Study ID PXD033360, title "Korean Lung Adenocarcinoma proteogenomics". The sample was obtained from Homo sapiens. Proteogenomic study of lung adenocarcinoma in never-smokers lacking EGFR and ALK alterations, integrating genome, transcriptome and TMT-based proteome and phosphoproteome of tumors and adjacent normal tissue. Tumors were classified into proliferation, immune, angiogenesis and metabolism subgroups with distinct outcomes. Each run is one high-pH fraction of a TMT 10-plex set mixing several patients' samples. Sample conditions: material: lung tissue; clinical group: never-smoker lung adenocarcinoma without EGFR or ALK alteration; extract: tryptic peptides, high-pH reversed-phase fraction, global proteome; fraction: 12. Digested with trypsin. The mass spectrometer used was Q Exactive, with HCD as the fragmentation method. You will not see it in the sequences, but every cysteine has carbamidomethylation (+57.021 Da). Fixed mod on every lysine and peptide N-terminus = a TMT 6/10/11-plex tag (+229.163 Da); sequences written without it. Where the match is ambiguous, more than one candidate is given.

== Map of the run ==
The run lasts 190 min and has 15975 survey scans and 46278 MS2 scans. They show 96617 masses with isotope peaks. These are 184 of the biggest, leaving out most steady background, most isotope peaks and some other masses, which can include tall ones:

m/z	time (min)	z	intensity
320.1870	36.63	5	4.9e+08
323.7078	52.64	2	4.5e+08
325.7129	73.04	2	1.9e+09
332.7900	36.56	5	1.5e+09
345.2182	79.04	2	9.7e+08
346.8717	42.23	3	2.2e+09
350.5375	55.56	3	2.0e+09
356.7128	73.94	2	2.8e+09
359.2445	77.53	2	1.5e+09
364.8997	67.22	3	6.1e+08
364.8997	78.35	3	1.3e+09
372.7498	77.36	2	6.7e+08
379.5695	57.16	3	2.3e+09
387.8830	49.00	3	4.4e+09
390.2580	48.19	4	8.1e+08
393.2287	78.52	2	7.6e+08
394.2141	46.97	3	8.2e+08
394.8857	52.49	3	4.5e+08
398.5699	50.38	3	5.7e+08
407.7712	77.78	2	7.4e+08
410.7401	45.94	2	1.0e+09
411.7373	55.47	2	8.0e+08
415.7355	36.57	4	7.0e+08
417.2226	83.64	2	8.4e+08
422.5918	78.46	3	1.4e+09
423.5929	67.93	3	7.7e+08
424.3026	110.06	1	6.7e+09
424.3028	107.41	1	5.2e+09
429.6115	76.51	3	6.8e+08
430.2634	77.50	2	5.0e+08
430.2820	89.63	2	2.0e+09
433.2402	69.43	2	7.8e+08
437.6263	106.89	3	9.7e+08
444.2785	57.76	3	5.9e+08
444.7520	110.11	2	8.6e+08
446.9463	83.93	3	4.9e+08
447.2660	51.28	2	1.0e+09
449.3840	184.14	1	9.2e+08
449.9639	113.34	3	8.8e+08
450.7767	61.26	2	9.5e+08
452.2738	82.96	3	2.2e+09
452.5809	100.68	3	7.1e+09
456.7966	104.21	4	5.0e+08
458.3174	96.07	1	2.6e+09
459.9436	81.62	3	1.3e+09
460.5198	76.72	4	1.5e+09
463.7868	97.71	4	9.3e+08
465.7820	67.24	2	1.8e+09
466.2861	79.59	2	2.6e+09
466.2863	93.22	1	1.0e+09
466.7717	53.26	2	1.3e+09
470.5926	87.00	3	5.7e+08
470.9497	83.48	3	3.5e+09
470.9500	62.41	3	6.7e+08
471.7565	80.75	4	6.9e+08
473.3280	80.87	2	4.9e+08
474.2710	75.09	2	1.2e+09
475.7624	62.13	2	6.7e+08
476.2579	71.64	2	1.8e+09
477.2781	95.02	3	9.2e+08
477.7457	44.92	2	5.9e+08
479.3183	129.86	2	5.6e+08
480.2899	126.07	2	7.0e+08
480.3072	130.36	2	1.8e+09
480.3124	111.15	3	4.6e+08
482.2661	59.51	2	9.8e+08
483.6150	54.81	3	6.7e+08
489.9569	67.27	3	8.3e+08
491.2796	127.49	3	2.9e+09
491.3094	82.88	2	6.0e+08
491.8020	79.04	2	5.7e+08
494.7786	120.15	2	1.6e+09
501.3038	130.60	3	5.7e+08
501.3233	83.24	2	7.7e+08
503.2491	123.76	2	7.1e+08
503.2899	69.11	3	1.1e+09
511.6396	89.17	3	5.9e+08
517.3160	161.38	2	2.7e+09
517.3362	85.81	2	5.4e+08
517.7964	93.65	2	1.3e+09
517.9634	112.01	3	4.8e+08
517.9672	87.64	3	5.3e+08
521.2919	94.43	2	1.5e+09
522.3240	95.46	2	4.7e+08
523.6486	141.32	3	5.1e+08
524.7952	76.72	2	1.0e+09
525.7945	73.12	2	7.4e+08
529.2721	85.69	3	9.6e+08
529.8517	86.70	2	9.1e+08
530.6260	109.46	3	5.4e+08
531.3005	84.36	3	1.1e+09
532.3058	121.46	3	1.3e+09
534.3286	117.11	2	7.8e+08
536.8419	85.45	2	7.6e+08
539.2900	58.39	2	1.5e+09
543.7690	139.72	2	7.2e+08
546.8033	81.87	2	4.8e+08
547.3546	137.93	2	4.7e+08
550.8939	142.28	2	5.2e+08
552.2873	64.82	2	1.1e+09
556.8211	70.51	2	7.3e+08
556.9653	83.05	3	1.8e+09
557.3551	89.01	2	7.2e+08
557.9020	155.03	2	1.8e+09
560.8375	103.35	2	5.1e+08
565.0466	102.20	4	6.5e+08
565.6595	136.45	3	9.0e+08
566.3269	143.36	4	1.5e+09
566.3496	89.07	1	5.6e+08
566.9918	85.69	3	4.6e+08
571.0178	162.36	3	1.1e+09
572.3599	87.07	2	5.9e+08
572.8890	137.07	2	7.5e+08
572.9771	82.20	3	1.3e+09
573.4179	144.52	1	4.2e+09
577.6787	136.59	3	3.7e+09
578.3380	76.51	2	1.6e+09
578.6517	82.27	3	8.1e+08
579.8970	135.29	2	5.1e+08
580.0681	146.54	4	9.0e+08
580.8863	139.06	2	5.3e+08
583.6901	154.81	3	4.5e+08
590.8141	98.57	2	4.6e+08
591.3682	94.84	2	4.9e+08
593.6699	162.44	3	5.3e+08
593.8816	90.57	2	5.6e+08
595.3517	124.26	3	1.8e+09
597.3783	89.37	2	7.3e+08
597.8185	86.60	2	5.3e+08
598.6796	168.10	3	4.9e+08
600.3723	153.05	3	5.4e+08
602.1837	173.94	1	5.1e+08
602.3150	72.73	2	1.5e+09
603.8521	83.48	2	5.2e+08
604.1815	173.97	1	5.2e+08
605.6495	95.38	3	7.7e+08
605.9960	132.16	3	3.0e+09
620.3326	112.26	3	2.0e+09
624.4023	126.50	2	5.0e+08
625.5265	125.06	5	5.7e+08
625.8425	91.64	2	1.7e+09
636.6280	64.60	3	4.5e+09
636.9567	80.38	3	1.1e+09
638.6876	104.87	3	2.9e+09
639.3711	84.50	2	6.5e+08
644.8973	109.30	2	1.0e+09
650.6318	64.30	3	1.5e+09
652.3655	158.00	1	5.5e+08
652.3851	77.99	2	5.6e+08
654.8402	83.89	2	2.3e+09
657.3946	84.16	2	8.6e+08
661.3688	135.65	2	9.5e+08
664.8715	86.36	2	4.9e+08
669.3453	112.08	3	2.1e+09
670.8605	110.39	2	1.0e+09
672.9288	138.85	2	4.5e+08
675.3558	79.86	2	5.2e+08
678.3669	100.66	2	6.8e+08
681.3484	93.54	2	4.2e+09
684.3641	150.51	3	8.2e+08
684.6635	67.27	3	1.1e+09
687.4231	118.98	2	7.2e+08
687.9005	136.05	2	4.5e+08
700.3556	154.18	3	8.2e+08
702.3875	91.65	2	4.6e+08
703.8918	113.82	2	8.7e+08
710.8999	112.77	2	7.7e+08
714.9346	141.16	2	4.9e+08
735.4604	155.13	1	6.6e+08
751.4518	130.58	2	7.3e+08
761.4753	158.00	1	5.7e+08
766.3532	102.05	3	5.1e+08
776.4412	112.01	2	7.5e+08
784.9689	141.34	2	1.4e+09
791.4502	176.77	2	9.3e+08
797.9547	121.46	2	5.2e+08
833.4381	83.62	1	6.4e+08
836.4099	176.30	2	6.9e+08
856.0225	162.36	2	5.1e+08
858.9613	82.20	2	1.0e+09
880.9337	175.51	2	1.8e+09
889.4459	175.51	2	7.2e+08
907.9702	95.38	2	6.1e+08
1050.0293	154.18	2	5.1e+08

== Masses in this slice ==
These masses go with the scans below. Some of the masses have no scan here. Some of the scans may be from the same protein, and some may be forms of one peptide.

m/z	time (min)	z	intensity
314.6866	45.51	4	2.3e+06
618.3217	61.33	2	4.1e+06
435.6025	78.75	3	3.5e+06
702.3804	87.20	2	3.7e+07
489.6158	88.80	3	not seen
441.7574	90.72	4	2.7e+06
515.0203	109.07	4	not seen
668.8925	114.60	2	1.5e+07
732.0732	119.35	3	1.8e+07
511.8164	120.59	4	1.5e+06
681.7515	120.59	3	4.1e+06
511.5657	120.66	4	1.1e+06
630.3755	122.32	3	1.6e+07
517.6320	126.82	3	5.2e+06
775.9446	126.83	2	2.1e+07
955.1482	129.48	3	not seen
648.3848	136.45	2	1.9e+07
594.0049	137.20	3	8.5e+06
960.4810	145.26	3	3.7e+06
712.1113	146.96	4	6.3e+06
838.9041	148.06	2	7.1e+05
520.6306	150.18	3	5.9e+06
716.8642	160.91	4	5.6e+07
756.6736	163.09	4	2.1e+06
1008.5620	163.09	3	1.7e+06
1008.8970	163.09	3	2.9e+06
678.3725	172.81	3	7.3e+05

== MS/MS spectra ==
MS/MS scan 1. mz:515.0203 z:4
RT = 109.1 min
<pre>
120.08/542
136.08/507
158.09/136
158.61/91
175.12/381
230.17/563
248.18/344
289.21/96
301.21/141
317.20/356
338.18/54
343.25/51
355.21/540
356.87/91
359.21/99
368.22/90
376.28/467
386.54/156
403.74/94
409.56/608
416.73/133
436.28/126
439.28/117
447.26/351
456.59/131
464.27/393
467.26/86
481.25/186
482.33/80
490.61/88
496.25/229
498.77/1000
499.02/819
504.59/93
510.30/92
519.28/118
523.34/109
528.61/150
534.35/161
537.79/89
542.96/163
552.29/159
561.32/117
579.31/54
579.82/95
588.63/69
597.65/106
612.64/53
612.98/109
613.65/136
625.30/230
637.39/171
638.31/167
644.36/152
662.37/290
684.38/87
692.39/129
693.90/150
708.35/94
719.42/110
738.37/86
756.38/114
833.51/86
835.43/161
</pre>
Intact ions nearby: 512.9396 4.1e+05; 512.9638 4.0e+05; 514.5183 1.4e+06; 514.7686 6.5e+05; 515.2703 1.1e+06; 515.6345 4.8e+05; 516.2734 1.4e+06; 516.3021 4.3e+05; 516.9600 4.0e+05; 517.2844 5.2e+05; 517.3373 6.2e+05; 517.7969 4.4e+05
Top hit: SFPRDELM(+15.99)PLESAYR as its M+1 isotope (prob. 0.90)
Fragment matches: 120.08 is F immonium, 136.08 is Y immonium, 158.09 is y1-NH3, 175.12 is y1, 230.17 is intact tag, 289.21 is a1, 317.20 is b1, 338.18 is y2, 359.21 is b4 2+, 416.73 is b5 2+, 436.28 is a2, 464.27 is b2, 481.25 is b6 2+, 496.25 is y4, 498.77 is p-CH4SO 4+, 499.02 is p-CH4SO 4+ 13C, 537.79 is b7 2+, 561.32 is b3, 625.30 is y5, 738.37 is y6, 835.43 is y7

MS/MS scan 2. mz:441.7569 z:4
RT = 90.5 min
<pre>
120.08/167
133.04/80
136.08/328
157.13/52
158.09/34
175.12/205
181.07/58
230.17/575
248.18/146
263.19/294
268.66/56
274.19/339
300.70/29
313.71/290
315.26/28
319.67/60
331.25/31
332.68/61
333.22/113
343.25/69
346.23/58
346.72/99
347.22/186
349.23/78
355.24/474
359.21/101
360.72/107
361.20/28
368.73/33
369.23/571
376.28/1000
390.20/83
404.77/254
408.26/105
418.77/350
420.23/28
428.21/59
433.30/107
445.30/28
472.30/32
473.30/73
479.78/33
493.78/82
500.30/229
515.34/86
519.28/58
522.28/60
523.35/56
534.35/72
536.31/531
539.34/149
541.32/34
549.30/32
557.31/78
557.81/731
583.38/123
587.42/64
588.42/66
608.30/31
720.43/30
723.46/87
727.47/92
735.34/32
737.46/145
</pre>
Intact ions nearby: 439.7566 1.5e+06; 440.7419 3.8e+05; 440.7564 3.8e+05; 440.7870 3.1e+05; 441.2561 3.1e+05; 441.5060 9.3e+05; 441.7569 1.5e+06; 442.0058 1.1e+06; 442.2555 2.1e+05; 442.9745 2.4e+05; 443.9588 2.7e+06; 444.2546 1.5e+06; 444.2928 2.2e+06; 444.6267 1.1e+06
Top hit: RLTHVYDLCK as its M+1 isotope (prob. 0.98)
Fragment matches: 133.04 is C(cam) immonium, 136.08 is Y immonium, 230.17 is intact tag, 268.66 is y2 2+, 300.70 is b3 2+, 360.72 is b4-NH3 2+, 369.23 is b4 2+, 376.28 is y1, 418.77 is b5 2+, 500.30 is b6 2+, 519.28 is y2-NH3, 536.31 is y2, 549.30 is b7-NH3 2+, 557.81 is b7 2+, 583.38 is b3-NH3, 720.43 is b4-NH3, 737.46 is b4

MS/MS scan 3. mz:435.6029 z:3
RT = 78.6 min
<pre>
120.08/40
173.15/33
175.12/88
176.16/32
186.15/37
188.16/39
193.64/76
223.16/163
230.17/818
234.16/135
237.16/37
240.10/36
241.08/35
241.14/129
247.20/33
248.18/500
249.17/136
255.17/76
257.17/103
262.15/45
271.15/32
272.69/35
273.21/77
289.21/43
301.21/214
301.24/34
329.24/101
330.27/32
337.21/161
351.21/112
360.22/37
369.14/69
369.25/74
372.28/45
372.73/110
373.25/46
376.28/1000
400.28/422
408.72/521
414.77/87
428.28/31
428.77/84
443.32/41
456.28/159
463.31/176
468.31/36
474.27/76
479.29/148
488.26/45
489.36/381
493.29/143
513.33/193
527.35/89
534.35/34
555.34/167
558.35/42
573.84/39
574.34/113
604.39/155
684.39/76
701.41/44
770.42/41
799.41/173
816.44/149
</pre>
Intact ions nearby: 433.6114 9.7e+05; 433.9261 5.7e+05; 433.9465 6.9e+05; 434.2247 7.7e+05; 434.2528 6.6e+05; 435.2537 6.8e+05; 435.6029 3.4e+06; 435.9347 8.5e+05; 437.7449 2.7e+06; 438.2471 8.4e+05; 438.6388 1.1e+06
Top hit: RSVEDLK (prob. 0.75)
Fragment matches: 193.64 is b1 2+, 230.17 is intact tag, 237.16 is b2 2+, 351.21 is b4 2+, 376.28 is y1, 408.72 is b5 2+, 456.28 is b2-NH3, 489.36 is y2, 555.34 is b3-NH3, 604.39 is y3, 684.39 is b4-NH3, 701.41 is b4, 799.41 is b5-NH3, 816.44 is b5

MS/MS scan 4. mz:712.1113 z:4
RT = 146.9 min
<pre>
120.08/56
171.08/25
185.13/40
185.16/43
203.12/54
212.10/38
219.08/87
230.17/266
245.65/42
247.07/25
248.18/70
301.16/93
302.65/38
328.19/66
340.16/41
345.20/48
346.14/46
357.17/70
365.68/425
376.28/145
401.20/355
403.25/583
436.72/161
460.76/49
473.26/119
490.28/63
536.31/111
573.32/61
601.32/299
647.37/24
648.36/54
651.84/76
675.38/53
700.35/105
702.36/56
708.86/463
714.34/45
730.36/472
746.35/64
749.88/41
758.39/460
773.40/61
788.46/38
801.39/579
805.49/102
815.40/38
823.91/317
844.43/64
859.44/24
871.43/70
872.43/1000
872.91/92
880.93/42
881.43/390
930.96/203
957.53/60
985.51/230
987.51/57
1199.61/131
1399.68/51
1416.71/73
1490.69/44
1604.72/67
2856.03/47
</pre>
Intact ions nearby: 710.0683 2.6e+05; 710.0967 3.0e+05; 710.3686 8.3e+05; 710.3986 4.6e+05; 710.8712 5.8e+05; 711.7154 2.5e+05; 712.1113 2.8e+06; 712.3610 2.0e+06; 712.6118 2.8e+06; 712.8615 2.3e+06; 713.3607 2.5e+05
Top hit: DQQEAALVDMVND(-18.01)GVEDLRCK (prob. 0.70); alternatively DQQEAALVDMVNDGVE(-18.01)DLRCK (prob. 0.15)
These differ only in where the modification sits.
Fragment matches, assuming the first: 185.13 is internal AL, 219.08 is internal DM-CO, 230.17 is intact tag, 247.07 is internal DM, 328.19 is internal LVD, 345.20 is b1, 346.14 is internal VDM, 376.28 is y1, 403.25 is y4 2+, 460.76 is y5 2+, 473.26 is b2, 536.31 is y2, 573.32 is a3, 601.32 is b3, 651.84 is y9 2+, 675.38 is y3-NH3, 700.35 is y10-NH3 2+, 702.36 is a4, 708.86 is y10 2+, 730.36 is b4, 749.88 is y11-NH3 2+, 758.39 is y11 2+, 773.40 is a5, 788.46 is y4-NH3, 801.39 is b5, 805.49 is y4, 815.40 is y12-NH3 2+, 823.91 is y12 2+, 844.43 is a6, 872.43 is b6, 872.91 is y13-NH3 2+, 881.43 is y13 2+, 930.96 is y14 2+, 957.53 is a7, 985.51 is b7, 987.51 is y15 2+, 1199.61 is b9, 1399.68 is y10-NH3, 1416.71 is y10

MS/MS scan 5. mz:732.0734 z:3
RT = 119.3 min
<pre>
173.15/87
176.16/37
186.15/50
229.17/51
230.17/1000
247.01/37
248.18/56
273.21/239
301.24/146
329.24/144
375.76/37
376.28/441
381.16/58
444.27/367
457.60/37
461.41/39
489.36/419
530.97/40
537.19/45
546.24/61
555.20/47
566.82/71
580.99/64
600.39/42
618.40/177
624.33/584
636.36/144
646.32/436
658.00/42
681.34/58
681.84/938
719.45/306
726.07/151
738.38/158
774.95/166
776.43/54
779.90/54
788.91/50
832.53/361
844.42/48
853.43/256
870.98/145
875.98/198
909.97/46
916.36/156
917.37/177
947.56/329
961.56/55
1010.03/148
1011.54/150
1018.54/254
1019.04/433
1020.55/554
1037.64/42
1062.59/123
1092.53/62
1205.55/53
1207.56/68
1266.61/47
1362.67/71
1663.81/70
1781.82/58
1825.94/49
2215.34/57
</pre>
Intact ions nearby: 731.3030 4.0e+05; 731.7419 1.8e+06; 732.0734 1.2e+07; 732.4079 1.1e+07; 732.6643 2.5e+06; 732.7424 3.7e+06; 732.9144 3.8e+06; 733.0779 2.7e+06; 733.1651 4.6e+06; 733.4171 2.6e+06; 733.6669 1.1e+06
Top hit: VDSDKEDDITELK (prob. 0.99)
Fragment matches: 230.17 is intact tag, 301.24 is a1, 329.24 is b1, 376.28 is y1, 444.27 is b2, 489.36 is y2, 566.82 is b6 2+, 600.39 is y3-H2O, 618.40 is y3, 624.33 is b7 2+, 646.32 is b4, 681.84 is b8 2+, 719.45 is y4, 726.07 is p-H2O 3+, 738.38 is b9 2+, 774.95 is y9 2+, 779.90 is b10-H2O 2+, 788.91 is b10 2+, 832.53 is y5, 853.43 is b11 2+, 875.98 is y11 2+, 909.97 is b12 2+, 947.56 is y6, 1062.59 is y7, 1362.67 is b8

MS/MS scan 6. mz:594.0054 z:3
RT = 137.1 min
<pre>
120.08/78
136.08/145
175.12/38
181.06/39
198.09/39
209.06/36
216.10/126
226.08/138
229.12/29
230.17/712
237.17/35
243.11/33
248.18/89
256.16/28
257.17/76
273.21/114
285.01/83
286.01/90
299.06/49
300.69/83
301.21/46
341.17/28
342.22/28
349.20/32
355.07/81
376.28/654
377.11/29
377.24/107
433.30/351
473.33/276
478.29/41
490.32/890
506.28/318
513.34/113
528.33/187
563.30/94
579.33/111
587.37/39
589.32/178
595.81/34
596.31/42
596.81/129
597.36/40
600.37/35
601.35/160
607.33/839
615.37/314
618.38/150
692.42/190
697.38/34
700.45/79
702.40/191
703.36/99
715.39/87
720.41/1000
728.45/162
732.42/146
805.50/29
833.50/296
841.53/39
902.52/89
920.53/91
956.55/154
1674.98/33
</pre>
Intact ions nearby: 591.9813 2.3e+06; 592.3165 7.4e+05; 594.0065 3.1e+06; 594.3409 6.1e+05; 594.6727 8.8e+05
Top hit: FETLLSQNQGGK (prob. 0.99)
Fragment matches: 120.08 is F immonium, 198.09 is internal SQ-H2O, 216.10 is internal SQ, 230.17 is intact tag, 243.11 is internal QN, 376.28 is y1, 377.24 is b1, 433.30 is y2, 478.29 is a2, 490.32 is y3, 506.28 is b2, 579.33 is a3, 589.32 is b3-H2O, 600.37 is y4-H2O, 601.35 is y4-NH3, 607.33 is b3, 618.38 is y4, 692.42 is a4, 715.39 is y5-NH3, 720.41 is b4, 732.42 is y5, 805.50 is a5, 833.50 is b5, 902.52 is b6-H2O, 920.53 is b6

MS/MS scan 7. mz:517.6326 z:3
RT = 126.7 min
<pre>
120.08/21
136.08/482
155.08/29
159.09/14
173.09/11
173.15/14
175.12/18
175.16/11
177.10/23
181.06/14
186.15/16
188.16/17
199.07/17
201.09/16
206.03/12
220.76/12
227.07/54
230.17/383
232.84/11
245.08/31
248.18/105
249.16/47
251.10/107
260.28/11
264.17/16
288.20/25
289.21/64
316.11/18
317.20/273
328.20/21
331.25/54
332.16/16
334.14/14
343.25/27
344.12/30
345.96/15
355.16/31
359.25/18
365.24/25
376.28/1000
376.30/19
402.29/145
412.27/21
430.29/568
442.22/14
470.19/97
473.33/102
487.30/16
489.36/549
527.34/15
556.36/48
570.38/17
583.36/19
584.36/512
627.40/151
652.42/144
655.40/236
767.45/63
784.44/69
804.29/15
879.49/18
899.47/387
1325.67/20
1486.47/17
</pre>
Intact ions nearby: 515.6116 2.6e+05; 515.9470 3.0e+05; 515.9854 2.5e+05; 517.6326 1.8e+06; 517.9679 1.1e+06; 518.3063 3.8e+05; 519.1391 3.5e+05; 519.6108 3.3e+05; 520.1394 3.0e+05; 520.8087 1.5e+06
Top hit: SLPGAEDYIK (prob. 0.99)
Fragment matches: 136.08 is Y immonium, 155.08 is internal PG, 173.09 is internal AE-CO, 201.09 is internal AE, 227.07 is internal ED-H2O, 230.17 is intact tag, 245.08 is internal ED, 289.21 is a1, 316.11 is internal AED, 317.20 is b1, 355.16 is internal PGAE, 359.25 is y1-NH3, 376.28 is y1, 402.29 is a2, 412.27 is b2-H2O, 430.29 is b2, 470.19 is internal PGAED, 489.36 is y2, 527.34 is b3, 556.36 is a4, 584.36 is b4, 627.40 is a5, 652.42 is y3, 655.40 is b5, 767.45 is y4, 784.44 is b6, 899.47 is b7

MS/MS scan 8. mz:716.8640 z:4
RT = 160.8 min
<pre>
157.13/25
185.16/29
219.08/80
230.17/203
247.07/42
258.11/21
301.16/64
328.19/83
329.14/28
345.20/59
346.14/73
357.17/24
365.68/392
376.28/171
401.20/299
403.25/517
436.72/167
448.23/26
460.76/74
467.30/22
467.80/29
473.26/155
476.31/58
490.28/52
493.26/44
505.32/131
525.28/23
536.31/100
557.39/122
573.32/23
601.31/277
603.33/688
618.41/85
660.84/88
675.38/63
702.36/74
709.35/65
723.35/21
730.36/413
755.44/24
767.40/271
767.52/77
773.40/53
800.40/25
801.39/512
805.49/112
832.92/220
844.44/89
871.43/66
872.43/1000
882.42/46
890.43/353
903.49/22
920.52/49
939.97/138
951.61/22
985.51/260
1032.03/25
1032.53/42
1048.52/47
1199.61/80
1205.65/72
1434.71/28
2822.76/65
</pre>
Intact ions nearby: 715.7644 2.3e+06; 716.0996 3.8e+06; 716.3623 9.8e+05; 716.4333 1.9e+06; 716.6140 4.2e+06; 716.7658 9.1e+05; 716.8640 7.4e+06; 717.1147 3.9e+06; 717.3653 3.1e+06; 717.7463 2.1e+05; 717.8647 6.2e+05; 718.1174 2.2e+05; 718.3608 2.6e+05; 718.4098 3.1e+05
Top hit: DQQEAALVDMVNDGVEDLRCK as its M+1 isotope (prob. 0.99)
Fragment matches: 219.08 is internal DM-CO, 230.17 is intact tag, 247.07 is internal DM, 258.11 is internal QE, 328.19 is internal LVD, 329.14 is internal QEA, 345.20 is b1, 346.14 is internal VDM, 376.28 is y1, 403.25 is y4 2+, 460.76 is y5 2+, 473.26 is b2, 525.28 is y6 2+, 536.31 is y2, 573.32 is a3, 601.31 is b3, 603.33 is y8 2+, 660.84 is y9 2+, 675.38 is y3-NH3, 702.36 is a4, 709.35 is y10-NH3 2+, 730.36 is b4, 767.40 is y11 2+, 773.40 is a5, 801.39 is b5, 805.49 is y4, 832.92 is y12 2+, 844.44 is a6, 872.43 is b6, 890.43 is y13 2+, 903.49 is y5-NH3, 920.52 is y5, 939.97 is y14 2+, 985.51 is b7, 1032.03 is y16 2+, 1032.53 is y6-NH3, 1199.61 is b9, 1205.65 is y8, 1434.71 is y10

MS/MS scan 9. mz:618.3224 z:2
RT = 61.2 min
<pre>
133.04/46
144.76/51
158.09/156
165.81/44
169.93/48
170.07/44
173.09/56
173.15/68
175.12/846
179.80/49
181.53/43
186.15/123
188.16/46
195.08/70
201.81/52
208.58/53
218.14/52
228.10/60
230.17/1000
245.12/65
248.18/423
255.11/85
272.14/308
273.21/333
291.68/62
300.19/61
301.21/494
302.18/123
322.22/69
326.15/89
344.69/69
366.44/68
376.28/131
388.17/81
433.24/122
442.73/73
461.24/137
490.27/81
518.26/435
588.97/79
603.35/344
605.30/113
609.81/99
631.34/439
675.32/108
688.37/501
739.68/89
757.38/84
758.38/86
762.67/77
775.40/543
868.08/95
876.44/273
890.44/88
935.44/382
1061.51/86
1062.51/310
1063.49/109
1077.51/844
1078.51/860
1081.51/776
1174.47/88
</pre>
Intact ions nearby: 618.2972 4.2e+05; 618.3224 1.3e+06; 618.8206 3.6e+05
Top hit: ACGIGSTANR (prob. 0.99)
Fragment matches: 133.04 is C(cam) immonium, 158.09 is y1-NH3, 173.09 is internal TA, 175.12 is y1, 230.17 is intact tag, 272.14 is y2-NH3, 273.21 is a1, 301.21 is b1, 388.17 is internal CGIG, 433.24 is a2, 461.24 is b2, 490.27 is a3, 518.26 is b3, 603.35 is a4, 605.30 is y6, 609.81 is p-NH3 2+, 631.34 is b4, 688.37 is b5, 757.38 is b6-H2O, 758.38 is y8-NH3, 775.40 is b6, 876.44 is b7, 935.44 is y9

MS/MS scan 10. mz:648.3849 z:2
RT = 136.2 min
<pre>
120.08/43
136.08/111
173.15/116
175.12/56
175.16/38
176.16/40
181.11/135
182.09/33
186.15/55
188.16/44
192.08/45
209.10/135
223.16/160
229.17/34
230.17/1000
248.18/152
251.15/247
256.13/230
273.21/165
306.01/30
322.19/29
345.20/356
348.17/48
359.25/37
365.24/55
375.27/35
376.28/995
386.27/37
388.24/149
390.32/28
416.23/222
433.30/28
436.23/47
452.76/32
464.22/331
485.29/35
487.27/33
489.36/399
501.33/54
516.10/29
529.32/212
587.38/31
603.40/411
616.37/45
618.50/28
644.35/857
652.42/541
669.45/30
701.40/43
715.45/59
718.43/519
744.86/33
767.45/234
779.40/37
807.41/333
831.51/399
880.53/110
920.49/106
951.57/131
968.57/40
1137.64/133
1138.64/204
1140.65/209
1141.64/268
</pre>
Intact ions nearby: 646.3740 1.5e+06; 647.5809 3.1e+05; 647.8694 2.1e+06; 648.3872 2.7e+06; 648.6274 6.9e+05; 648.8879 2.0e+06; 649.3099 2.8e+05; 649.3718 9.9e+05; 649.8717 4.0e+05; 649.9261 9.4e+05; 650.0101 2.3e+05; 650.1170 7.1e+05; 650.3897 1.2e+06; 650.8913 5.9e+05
Top hit: DALDYLK (prob. 0.99)
Fragment matches: 136.08 is Y immonium, 230.17 is intact tag, 345.20 is b1, 359.25 is y1-NH3, 376.28 is y1, 388.24 is a2, 416.23 is b2, 489.36 is y2, 501.33 is a3, 529.32 is b3, 644.35 is b4, 652.42 is y3, 767.45 is y4, 807.41 is b5, 880.53 is y5, 920.49 is b6, 951.57 is y6

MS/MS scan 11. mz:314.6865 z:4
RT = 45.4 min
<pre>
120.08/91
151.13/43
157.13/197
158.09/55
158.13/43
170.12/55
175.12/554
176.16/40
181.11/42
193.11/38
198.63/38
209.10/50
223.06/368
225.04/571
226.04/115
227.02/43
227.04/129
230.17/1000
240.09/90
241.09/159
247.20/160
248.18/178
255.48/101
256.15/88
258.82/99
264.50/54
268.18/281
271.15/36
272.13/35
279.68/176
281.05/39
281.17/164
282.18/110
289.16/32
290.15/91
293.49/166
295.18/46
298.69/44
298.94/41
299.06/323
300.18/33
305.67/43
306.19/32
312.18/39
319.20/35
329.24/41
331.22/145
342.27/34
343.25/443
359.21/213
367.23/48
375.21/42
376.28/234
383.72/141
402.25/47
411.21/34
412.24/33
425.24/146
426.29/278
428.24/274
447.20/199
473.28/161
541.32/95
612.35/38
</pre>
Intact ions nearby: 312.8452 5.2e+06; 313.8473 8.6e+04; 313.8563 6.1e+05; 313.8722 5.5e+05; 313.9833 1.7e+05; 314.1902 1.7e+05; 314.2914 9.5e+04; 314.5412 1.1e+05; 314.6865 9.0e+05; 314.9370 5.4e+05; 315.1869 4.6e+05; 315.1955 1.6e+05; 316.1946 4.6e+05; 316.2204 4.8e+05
Top hit: IM(+15.99)HAINRR (prob. 0.98)
Fragment matches: 158.09 is y1-NH3, 175.12 is y1, 230.17 is intact tag, 256.15 is y6 3+, 279.68 is y4 2+, 298.69 is p-CH4SO 4+, 298.94 is p-CH4SO 4+ 13C, 331.22 is y2, 343.25 is b1, 375.21 is y6-NH3 2+, 383.72 is y6 2+, 426.29 is b2-CH4SO, 428.24 is y3-NH3, 612.35 is y5-NH3

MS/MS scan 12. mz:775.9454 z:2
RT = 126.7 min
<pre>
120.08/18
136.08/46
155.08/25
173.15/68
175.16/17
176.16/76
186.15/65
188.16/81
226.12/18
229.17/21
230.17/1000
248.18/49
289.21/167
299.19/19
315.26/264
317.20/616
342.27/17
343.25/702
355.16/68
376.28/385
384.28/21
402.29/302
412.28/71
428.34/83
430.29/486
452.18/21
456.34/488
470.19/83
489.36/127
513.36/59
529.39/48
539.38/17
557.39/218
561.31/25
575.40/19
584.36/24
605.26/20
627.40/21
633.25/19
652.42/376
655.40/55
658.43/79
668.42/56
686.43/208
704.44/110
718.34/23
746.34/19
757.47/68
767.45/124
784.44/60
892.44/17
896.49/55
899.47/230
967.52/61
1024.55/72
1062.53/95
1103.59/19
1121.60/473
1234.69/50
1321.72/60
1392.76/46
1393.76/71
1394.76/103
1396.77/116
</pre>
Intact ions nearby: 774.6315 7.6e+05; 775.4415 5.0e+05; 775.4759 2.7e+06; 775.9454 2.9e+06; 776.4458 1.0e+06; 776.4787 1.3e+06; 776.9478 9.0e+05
Same neutral mass as scan 7, at another charge and at about the same time. The peaks in common include that scan's b4, b5, b6, b7, y1, y2, y3 and y4.
Top hit: SLPGAEDYIK (prob. 0.99)
Fragment matches: 136.08 is Y immonium, 155.08 is internal PG, 226.12 is internal PGA, 230.17 is intact tag, 289.21 is a1, 317.20 is b1, 355.16 is internal PGAE, 376.28 is y1, 402.29 is a2, 412.28 is b2-H2O, 430.29 is b2, 470.19 is internal PGAED, 489.36 is y2, 561.31 is y8 2+, 584.36 is b4, 627.40 is a5, 633.25 is internal PGAEDY, 652.42 is y3, 655.40 is b5, 767.45 is y4, 784.44 is b6, 896.49 is y5, 899.47 is b7, 967.52 is y6, 1024.55 is y7, 1062.53 is b8, 1103.59 is y8-H2O, 1121.60 is y8, 1234.69 is y9

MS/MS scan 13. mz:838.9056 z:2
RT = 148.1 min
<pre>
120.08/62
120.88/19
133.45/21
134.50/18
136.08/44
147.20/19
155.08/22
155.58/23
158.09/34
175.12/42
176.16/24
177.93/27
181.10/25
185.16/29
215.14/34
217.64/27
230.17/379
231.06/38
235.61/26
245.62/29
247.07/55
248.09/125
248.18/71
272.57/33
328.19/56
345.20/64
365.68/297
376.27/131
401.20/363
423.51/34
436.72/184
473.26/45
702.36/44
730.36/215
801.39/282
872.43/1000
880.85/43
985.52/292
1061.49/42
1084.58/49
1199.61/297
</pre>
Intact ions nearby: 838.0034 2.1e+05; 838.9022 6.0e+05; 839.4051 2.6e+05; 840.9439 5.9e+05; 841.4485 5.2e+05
Top hit: DQQEAALVDMVND (prob. 0.99)
Fragment matches: 230.17 is intact tag, 231.06 is y2-NH3, 247.07 is internal DM, 248.09 is y2, 328.19 is internal LVD, 345.20 is b1, 473.26 is b2, 702.36 is a4, 730.36 is b4, 801.39 is b5, 872.43 is b6, 985.52 is b7, 1084.58 is b8, 1199.61 is b9

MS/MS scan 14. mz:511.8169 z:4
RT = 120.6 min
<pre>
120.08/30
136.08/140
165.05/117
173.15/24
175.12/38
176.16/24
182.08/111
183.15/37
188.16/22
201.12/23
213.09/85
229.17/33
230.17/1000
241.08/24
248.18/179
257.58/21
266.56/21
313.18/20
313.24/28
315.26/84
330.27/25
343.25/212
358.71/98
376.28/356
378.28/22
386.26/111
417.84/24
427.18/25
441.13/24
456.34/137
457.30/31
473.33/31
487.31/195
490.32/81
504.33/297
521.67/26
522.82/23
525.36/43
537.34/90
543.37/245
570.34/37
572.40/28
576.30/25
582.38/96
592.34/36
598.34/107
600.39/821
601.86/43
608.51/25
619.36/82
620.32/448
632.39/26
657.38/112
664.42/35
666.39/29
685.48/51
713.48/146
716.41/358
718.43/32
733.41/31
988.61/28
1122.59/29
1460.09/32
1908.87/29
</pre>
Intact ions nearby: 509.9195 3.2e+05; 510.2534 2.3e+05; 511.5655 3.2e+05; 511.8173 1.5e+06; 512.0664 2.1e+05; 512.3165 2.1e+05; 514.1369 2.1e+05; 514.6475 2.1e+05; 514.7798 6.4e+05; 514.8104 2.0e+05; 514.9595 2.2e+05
Top hit: LLSGLQEKPDQK as its M+1 isotope (prob. 0.99)
Fragment matches: 201.12 is internal LS, 213.09 is internal PD, 230.17 is intact tag, 315.26 is a1, 343.25 is b1, 358.71 is y4 2+, 376.28 is y1, 456.34 is b2, 487.31 is y2-NH3, 504.33 is y2, 525.36 is b3-H2O, 537.34 is y5 2+, 543.37 is b3, 570.34 is internal KPD, 572.40 is a4, 582.38 is b4-H2O, 600.39 is b4, 601.86 is y6 2+, 619.36 is y3, 657.38 is y7-NH3 2+, 664.42 is b8 2+, 685.48 is a5, 713.48 is b5, 716.41 is y4

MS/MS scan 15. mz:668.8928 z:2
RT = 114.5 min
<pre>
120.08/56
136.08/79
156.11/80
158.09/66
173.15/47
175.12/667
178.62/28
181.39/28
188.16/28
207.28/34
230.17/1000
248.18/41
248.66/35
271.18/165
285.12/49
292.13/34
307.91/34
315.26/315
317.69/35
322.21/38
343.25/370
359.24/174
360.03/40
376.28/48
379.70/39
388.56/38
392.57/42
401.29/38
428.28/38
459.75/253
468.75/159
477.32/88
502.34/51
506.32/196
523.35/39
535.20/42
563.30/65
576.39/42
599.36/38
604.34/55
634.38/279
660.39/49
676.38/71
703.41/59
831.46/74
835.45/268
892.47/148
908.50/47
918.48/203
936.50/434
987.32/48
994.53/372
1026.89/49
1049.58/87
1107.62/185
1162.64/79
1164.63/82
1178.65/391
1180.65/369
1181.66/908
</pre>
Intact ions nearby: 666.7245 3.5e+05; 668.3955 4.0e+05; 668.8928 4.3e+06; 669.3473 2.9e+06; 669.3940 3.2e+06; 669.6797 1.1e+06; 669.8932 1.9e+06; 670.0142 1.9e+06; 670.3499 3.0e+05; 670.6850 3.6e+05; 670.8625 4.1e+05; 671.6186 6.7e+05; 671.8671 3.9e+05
Top hit: LYQSNTILR (prob. 0.99)
Fragment matches: 136.08 is Y immonium, 158.09 is y1-NH3, 175.12 is y1, 230.17 is intact tag, 271.18 is y2-NH3, 292.13 is internal YQ, 315.26 is a1, 343.25 is b1, 401.29 is y3, 502.34 is y4, 506.32 is b2, 634.38 is b3, 703.41 is y6, 831.46 is y7, 835.45 is b5, 908.50 is a6, 918.48 is b6-H2O, 936.50 is b6, 994.53 is y8, 1049.58 is b7

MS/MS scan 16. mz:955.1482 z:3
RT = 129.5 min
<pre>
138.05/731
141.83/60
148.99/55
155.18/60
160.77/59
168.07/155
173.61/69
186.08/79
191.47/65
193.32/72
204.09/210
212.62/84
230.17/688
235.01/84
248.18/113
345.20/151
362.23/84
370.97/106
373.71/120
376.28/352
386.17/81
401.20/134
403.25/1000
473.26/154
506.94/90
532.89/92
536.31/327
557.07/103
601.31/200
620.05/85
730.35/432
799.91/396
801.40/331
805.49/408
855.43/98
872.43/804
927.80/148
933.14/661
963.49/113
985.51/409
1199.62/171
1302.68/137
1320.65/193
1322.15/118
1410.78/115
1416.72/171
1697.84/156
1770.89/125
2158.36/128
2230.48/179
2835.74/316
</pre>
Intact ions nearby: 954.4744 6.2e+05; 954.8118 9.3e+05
Relative to scan 13, the neutral mass is about 1186.63 Da heavier. The peaks in common include scan 13's b1, b2, b4, b5, b6, b7 and b9.
Top hit: DQQEAALVDMVNDGVEDLRCK (prob. 0.99)
Fragment matches: 230.17 is intact tag, 345.20 is b1, 376.28 is y1, 386.17 is internal QQE, 403.25 is y4 2+, 473.26 is b2, 536.31 is y2, 601.31 is b3, 730.35 is b4, 801.40 is b5, 805.49 is y4, 872.43 is b6, 985.51 is b7, 1199.62 is b9, 1302.68 is y9-H2O, 1416.72 is y10-H2O

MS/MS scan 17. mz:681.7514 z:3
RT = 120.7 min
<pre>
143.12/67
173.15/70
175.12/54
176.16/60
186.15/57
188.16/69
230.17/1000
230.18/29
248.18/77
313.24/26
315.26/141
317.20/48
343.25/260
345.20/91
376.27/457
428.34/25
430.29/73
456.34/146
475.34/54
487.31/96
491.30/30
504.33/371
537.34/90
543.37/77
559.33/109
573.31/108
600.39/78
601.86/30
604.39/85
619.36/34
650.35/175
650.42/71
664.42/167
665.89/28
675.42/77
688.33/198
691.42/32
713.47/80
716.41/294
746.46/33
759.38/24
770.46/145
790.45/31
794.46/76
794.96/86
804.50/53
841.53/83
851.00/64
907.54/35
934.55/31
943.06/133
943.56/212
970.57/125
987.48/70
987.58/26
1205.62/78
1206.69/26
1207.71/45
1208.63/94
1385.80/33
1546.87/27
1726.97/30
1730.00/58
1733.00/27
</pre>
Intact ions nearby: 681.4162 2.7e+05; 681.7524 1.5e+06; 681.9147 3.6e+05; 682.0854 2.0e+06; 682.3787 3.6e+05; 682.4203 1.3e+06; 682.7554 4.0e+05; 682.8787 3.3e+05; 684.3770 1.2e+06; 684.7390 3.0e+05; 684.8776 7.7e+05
Top hit: LLSGLQEKPDQK (prob. 0.99)
Fragment matches: 230.17 is intact tag, 315.26 is a1, 343.25 is b1, 376.27 is y1, 428.34 is a2, 456.34 is b2, 487.31 is y2-NH3, 504.33 is y2, 537.34 is y5 2+, 543.37 is b3, 600.39 is b4, 601.86 is y6 2+, 619.36 is y3, 664.42 is b8 2+, 665.89 is y7 2+, 713.47 is b5, 716.41 is y4, 770.46 is b10 2+, 794.46 is y10 2+, 794.96 is y10 2+ 13C, 841.53 is b6, 851.00 is y11 2+, 970.57 is b7

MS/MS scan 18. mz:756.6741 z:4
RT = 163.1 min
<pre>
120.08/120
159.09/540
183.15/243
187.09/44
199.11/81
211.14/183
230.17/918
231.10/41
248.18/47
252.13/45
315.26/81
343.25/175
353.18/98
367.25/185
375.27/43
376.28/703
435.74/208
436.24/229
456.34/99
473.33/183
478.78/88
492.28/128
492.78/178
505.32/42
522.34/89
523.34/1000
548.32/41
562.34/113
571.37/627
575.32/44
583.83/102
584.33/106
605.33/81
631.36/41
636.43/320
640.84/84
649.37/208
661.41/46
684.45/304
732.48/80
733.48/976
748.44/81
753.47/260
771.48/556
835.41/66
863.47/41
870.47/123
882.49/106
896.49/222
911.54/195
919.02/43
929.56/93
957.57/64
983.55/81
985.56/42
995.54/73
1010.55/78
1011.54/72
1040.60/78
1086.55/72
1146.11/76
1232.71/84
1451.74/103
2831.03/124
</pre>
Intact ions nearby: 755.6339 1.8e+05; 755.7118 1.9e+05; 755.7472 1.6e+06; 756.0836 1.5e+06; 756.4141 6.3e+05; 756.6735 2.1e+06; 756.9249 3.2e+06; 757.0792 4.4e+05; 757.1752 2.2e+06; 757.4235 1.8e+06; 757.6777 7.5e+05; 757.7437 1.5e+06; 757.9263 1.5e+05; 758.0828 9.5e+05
Top hit: LLDLSWTESCKPTATEPLFK (prob. 0.99)
Fragment matches: 120.08 is F immonium, 159.09 is W immonium, 183.15 is internal PL-CO, 199.11 is internal PT, 211.14 is internal PL, 230.17 is intact tag, 231.10 is internal TE, 315.26 is a1, 343.25 is b1, 367.25 is y4 2+, 376.28 is y1, 456.34 is b2, 523.34 is y2, 571.37 is b3, 605.33 is internal SCK, 636.43 is y3, 684.45 is b4, 733.48 is y4, 753.47 is b5-H2O, 771.48 is b5, 896.49 is b11 2+, 919.02 is y12 2+, 957.57 is b6, 983.55 is y13 2+, 995.54 is b13 2+, 1040.60 is b7-H2O, 1146.11 is b16 2+, 1232.71 is y9
Likely interfering peptide: HFLENLVTAFDVGSEK/3 at m/z 755.42, with 505.32 is y2, 649.37 is y4, 748.44 is y5, 863.47 is y6, 870.47 is b5

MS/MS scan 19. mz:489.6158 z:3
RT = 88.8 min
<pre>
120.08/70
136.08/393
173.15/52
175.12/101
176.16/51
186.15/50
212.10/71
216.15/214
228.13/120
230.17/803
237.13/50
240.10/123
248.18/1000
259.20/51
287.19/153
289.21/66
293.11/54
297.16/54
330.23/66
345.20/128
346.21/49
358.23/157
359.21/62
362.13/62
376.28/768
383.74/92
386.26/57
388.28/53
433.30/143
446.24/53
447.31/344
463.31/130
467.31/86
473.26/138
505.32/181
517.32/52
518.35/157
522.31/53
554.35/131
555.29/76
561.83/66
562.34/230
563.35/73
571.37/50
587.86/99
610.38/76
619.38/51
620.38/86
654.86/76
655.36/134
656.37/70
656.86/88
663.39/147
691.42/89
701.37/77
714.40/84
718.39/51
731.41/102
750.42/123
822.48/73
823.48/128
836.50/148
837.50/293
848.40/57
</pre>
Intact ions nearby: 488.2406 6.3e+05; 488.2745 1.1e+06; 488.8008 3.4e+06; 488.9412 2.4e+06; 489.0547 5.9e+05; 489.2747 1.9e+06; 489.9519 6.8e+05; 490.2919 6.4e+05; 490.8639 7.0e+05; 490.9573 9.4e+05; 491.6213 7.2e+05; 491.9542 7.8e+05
Top hit: DQIDRFSK (prob. 0.99)
Fragment matches: 120.08 is F immonium, 230.17 is intact tag, 345.20 is b1, 376.28 is y1, 383.74 is y4 2+, 463.31 is y2, 473.26 is b2, 561.83 is y7 2+, 610.38 is y3, 701.37 is b4

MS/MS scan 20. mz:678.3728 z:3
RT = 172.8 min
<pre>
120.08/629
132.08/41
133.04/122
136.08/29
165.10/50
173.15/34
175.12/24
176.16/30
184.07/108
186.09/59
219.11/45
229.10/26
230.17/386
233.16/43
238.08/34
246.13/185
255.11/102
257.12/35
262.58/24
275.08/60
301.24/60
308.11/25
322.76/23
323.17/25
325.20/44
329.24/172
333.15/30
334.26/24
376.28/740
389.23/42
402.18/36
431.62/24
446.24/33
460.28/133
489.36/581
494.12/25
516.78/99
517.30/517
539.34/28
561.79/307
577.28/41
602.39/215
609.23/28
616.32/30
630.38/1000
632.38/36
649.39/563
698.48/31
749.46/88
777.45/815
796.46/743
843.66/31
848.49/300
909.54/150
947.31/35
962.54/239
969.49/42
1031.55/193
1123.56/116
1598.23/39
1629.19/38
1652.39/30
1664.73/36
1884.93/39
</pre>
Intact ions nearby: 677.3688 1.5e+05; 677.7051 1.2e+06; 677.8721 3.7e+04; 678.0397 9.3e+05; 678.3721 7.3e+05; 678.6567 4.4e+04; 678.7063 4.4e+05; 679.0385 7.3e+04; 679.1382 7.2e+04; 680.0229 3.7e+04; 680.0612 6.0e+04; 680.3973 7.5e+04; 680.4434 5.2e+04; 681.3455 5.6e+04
Top hit: VMGIFANCIFCLK as its M+2 isotope (prob. 0.99)
Fragment matches: 120.08 is F immonium, 133.04 is C(cam) immonium, 186.09 is internal AN, 219.11 is internal FA, 230.17 is intact tag, 275.08 is internal NC, 301.24 is a1, 308.11 is internal FC, 325.20 is y3 2+, 329.24 is b1, 333.15 is internal FAN, 376.28 is y1, 460.28 is b2, 489.36 is y2, 517.30 is b3, 602.39 is a4, 630.38 is b4, 649.39 is y3, 749.46 is a5, 777.45 is b5, 796.46 is y4, 848.49 is b6, 909.54 is y5, 962.54 is b7

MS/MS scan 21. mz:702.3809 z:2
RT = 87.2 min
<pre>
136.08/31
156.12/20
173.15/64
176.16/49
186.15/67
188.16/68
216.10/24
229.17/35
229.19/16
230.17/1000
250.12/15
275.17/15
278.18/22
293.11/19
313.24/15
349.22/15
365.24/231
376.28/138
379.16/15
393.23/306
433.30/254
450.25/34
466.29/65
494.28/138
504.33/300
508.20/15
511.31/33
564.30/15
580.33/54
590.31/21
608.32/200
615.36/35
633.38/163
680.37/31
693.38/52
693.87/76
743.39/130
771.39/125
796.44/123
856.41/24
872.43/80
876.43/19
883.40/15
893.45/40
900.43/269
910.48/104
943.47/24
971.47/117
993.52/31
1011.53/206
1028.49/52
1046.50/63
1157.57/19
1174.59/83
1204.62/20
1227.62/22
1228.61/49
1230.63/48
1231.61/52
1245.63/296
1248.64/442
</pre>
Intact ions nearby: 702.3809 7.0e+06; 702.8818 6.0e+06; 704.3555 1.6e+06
Top hit: YTNYEAGK (prob. 0.99)
Fragment matches: 136.08 is Y immonium, 216.10 is internal TN, 230.17 is intact tag, 293.11 is internal YE, 365.24 is a1, 376.28 is y1, 379.16 is internal TNY, 393.23 is b1, 433.30 is y2, 466.29 is a2, 494.28 is b2, 504.33 is y3, 508.20 is internal TNYE, 580.33 is a3, 590.31 is b3-H2O, 608.32 is b3, 615.36 is y4-H2O, 633.38 is y4, 693.38 is p-H2O 2+, 693.87 is p-NH3 2+, 743.39 is a4, 771.39 is b4, 796.44 is y5, 872.43 is a5, 883.40 is b5-NH3, 893.45 is y6-NH3, 900.43 is b5, 910.48 is y6, 943.47 is a6, 971.47 is b6, 993.52 is y7-H2O, 1011.53 is y7, 1028.49 is b7

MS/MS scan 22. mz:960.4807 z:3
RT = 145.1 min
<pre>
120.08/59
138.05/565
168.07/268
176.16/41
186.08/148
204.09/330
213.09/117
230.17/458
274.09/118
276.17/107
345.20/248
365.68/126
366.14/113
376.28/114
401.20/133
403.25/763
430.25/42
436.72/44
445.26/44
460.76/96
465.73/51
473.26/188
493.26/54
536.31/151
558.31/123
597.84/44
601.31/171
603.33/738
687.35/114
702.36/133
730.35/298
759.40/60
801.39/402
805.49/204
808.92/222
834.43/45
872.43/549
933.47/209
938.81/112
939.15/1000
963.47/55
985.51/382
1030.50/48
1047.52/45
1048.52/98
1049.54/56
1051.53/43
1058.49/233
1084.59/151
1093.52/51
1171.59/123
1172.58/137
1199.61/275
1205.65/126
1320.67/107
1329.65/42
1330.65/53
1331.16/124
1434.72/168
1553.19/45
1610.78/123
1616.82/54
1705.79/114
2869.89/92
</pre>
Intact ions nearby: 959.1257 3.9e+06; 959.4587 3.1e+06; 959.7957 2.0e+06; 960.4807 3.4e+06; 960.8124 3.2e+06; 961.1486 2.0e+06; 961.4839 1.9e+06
Relative to scan 16, this peptide measures about 16.00 Da heavier. Recurring here: that scan's b5, b6, b7, b9, y1, y2, y4 and y4 2+.
Top hit: DQQEAALVDM(+15.99)VNDGVEDLRCK (prob. 0.99)
Fragment matches: 230.17 is intact tag, 345.20 is b1, 376.28 is y1, 403.25 is y4 2+, 445.26 is a2, 460.76 is y5 2+, 473.26 is b2, 536.31 is y2, 601.31 is b3, 603.33 is y8 2+, 702.36 is a4, 730.35 is b4, 801.39 is b5, 805.49 is y4, 872.43 is b6, 939.15 is p-CH4SO 3+, 985.51 is b7, 1084.59 is b8, 1199.61 is b9, 1205.65 is y8, 1320.67 is y9, 1434.72 is y10, 1610.78 is b13-CH4SO, 1616.82 is y12-CH4SO
Likely interfering peptide: AEQENQELPDEGTLEETLTNETR/3 at m/z 959.13, with 276.17 is y2, 430.25 is b2, 558.31 is b3, 687.35 is b4, 834.43 is y7, 963.47 is y8, 1058.49 is b7

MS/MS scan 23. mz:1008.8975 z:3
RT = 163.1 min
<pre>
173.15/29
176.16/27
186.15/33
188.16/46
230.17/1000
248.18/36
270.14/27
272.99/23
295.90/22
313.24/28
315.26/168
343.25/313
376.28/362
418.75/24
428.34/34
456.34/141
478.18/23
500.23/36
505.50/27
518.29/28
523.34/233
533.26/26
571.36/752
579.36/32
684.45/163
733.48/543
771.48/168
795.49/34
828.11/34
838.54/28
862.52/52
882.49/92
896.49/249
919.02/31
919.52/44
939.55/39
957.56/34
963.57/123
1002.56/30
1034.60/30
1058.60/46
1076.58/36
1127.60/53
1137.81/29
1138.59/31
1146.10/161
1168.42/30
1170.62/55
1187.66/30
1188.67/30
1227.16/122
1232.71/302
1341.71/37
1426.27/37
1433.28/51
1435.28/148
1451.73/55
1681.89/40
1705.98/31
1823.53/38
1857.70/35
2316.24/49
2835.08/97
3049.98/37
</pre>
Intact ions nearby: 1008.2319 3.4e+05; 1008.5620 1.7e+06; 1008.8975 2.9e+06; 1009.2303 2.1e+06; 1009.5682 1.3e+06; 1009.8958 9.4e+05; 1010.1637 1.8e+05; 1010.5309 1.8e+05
Top hit: LLDLSWTESCKPTATEPLFK as its M+1 isotope (prob. 0.99)
Fragment matches: 230.17 is intact tag, 270.14 is internal PTA, 315.26 is a1, 343.25 is b1, 376.28 is y1, 428.34 is a2, 456.34 is b2, 500.23 is internal PTATE, 518.29 is internal CK, 523.34 is y2, 571.36 is b3, 684.45 is b4, 733.48 is y4, 771.48 is b5, 795.49 is y10 2+, 862.52 is y5, 896.49 is b11 2+, 919.02 is y12 2+, 919.52 is y12 2+ 13C, 939.55 is b6-H2O, 957.56 is b6, 963.57 is y6, 1002.56 is p-H2O 3+, 1034.60 is y7, 1058.60 is b7, 1146.10 is b16 2+, 1170.62 is y16 2+, 1187.66 is b8, 1188.67 is b8 13C, 1227.16 is y17 2+, 1232.71 is y9

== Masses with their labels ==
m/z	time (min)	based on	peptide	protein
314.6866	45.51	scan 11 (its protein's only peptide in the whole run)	IM(+15.99)HAINRR	DPP4 (rests on one peptide)
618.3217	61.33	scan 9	ACGIGSTANR	PARP4
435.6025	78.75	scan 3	RSVEDLK (uncertain)	DMAP1, if the peptide is right
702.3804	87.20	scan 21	YTNYEAGK	GSTP1
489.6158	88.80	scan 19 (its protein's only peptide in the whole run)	DQIDRFSK	RAB29 (rests on one peptide)
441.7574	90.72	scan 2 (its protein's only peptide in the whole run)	RLTHVYDLCK as its M+1 isotope	POLR2A (rests on one peptide)
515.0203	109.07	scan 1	SFPRDELM(+15.99)PLESAYR as its M+1 isotope	CRTAP
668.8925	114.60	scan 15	LYQSNTILR	GSTP1
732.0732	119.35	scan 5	VDSDKEDDITELK	RAP1GDS1
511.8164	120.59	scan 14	LLSGLQEKPDQK as its M+1 isotope	SYMPK
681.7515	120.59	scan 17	LLSGLQEKPDQK	SYMPK
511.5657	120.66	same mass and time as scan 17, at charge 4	LLSGLQEKPDQK	SYMPK
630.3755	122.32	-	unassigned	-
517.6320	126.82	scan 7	SLPGAEDYIK	CRTAP
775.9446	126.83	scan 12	SLPGAEDYIK	CRTAP
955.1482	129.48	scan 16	DQQEAALVDMVNDGVEDLRCK	GSTP1
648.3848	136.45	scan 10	DALDYLK	RIGI
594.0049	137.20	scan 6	FETLLSQNQGGK	GSTP1
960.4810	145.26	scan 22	DQQEAALVDM(+15.99)VNDGVEDLRCK	GSTP1
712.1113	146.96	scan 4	DQQEAALVDMVND(-18.01)GVEDLRCK (site uncertain)	GSTP1
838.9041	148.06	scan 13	DQQEAALVDMVND	GSTP1
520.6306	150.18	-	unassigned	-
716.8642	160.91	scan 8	DQQEAALVDMVNDGVEDLRCK as its M+1 isotope	GSTP1
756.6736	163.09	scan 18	LLDLSWTESCKPTATEPLFK	PARP4
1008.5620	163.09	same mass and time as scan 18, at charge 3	LLDLSWTESCKPTATEPLFK	PARP4
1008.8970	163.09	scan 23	LLDLSWTESCKPTATEPLFK as its M+1 isotope	PARP4
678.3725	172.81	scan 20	VMGIFANCIFCLK as its M+2 isotope	PARP4

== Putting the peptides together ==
- Scans 1, 7 and 12: 2 peptides of Cartilage-associated protein (CRTAP, O75718). These scans cover residues 35-49 and 190-199 of its 401 residues.
- Scans 4, 6, 8, 13, 15, 16, 21 and 22: 5 peptides of Glutathione S-transferase P (GSTP1, P09211). These scans cover residues 63-71, 83-103, 109-116 and 130-141 of its 210 residues.
- Scans 9, 18, 20 and 23: 3 peptides of Protein mono-ADP-ribosyltransferase PARP4 (PARP4, Q9UKK3). These scans cover residues 2-14, 1001-1010 and 1284-1303 of its 1724 residues.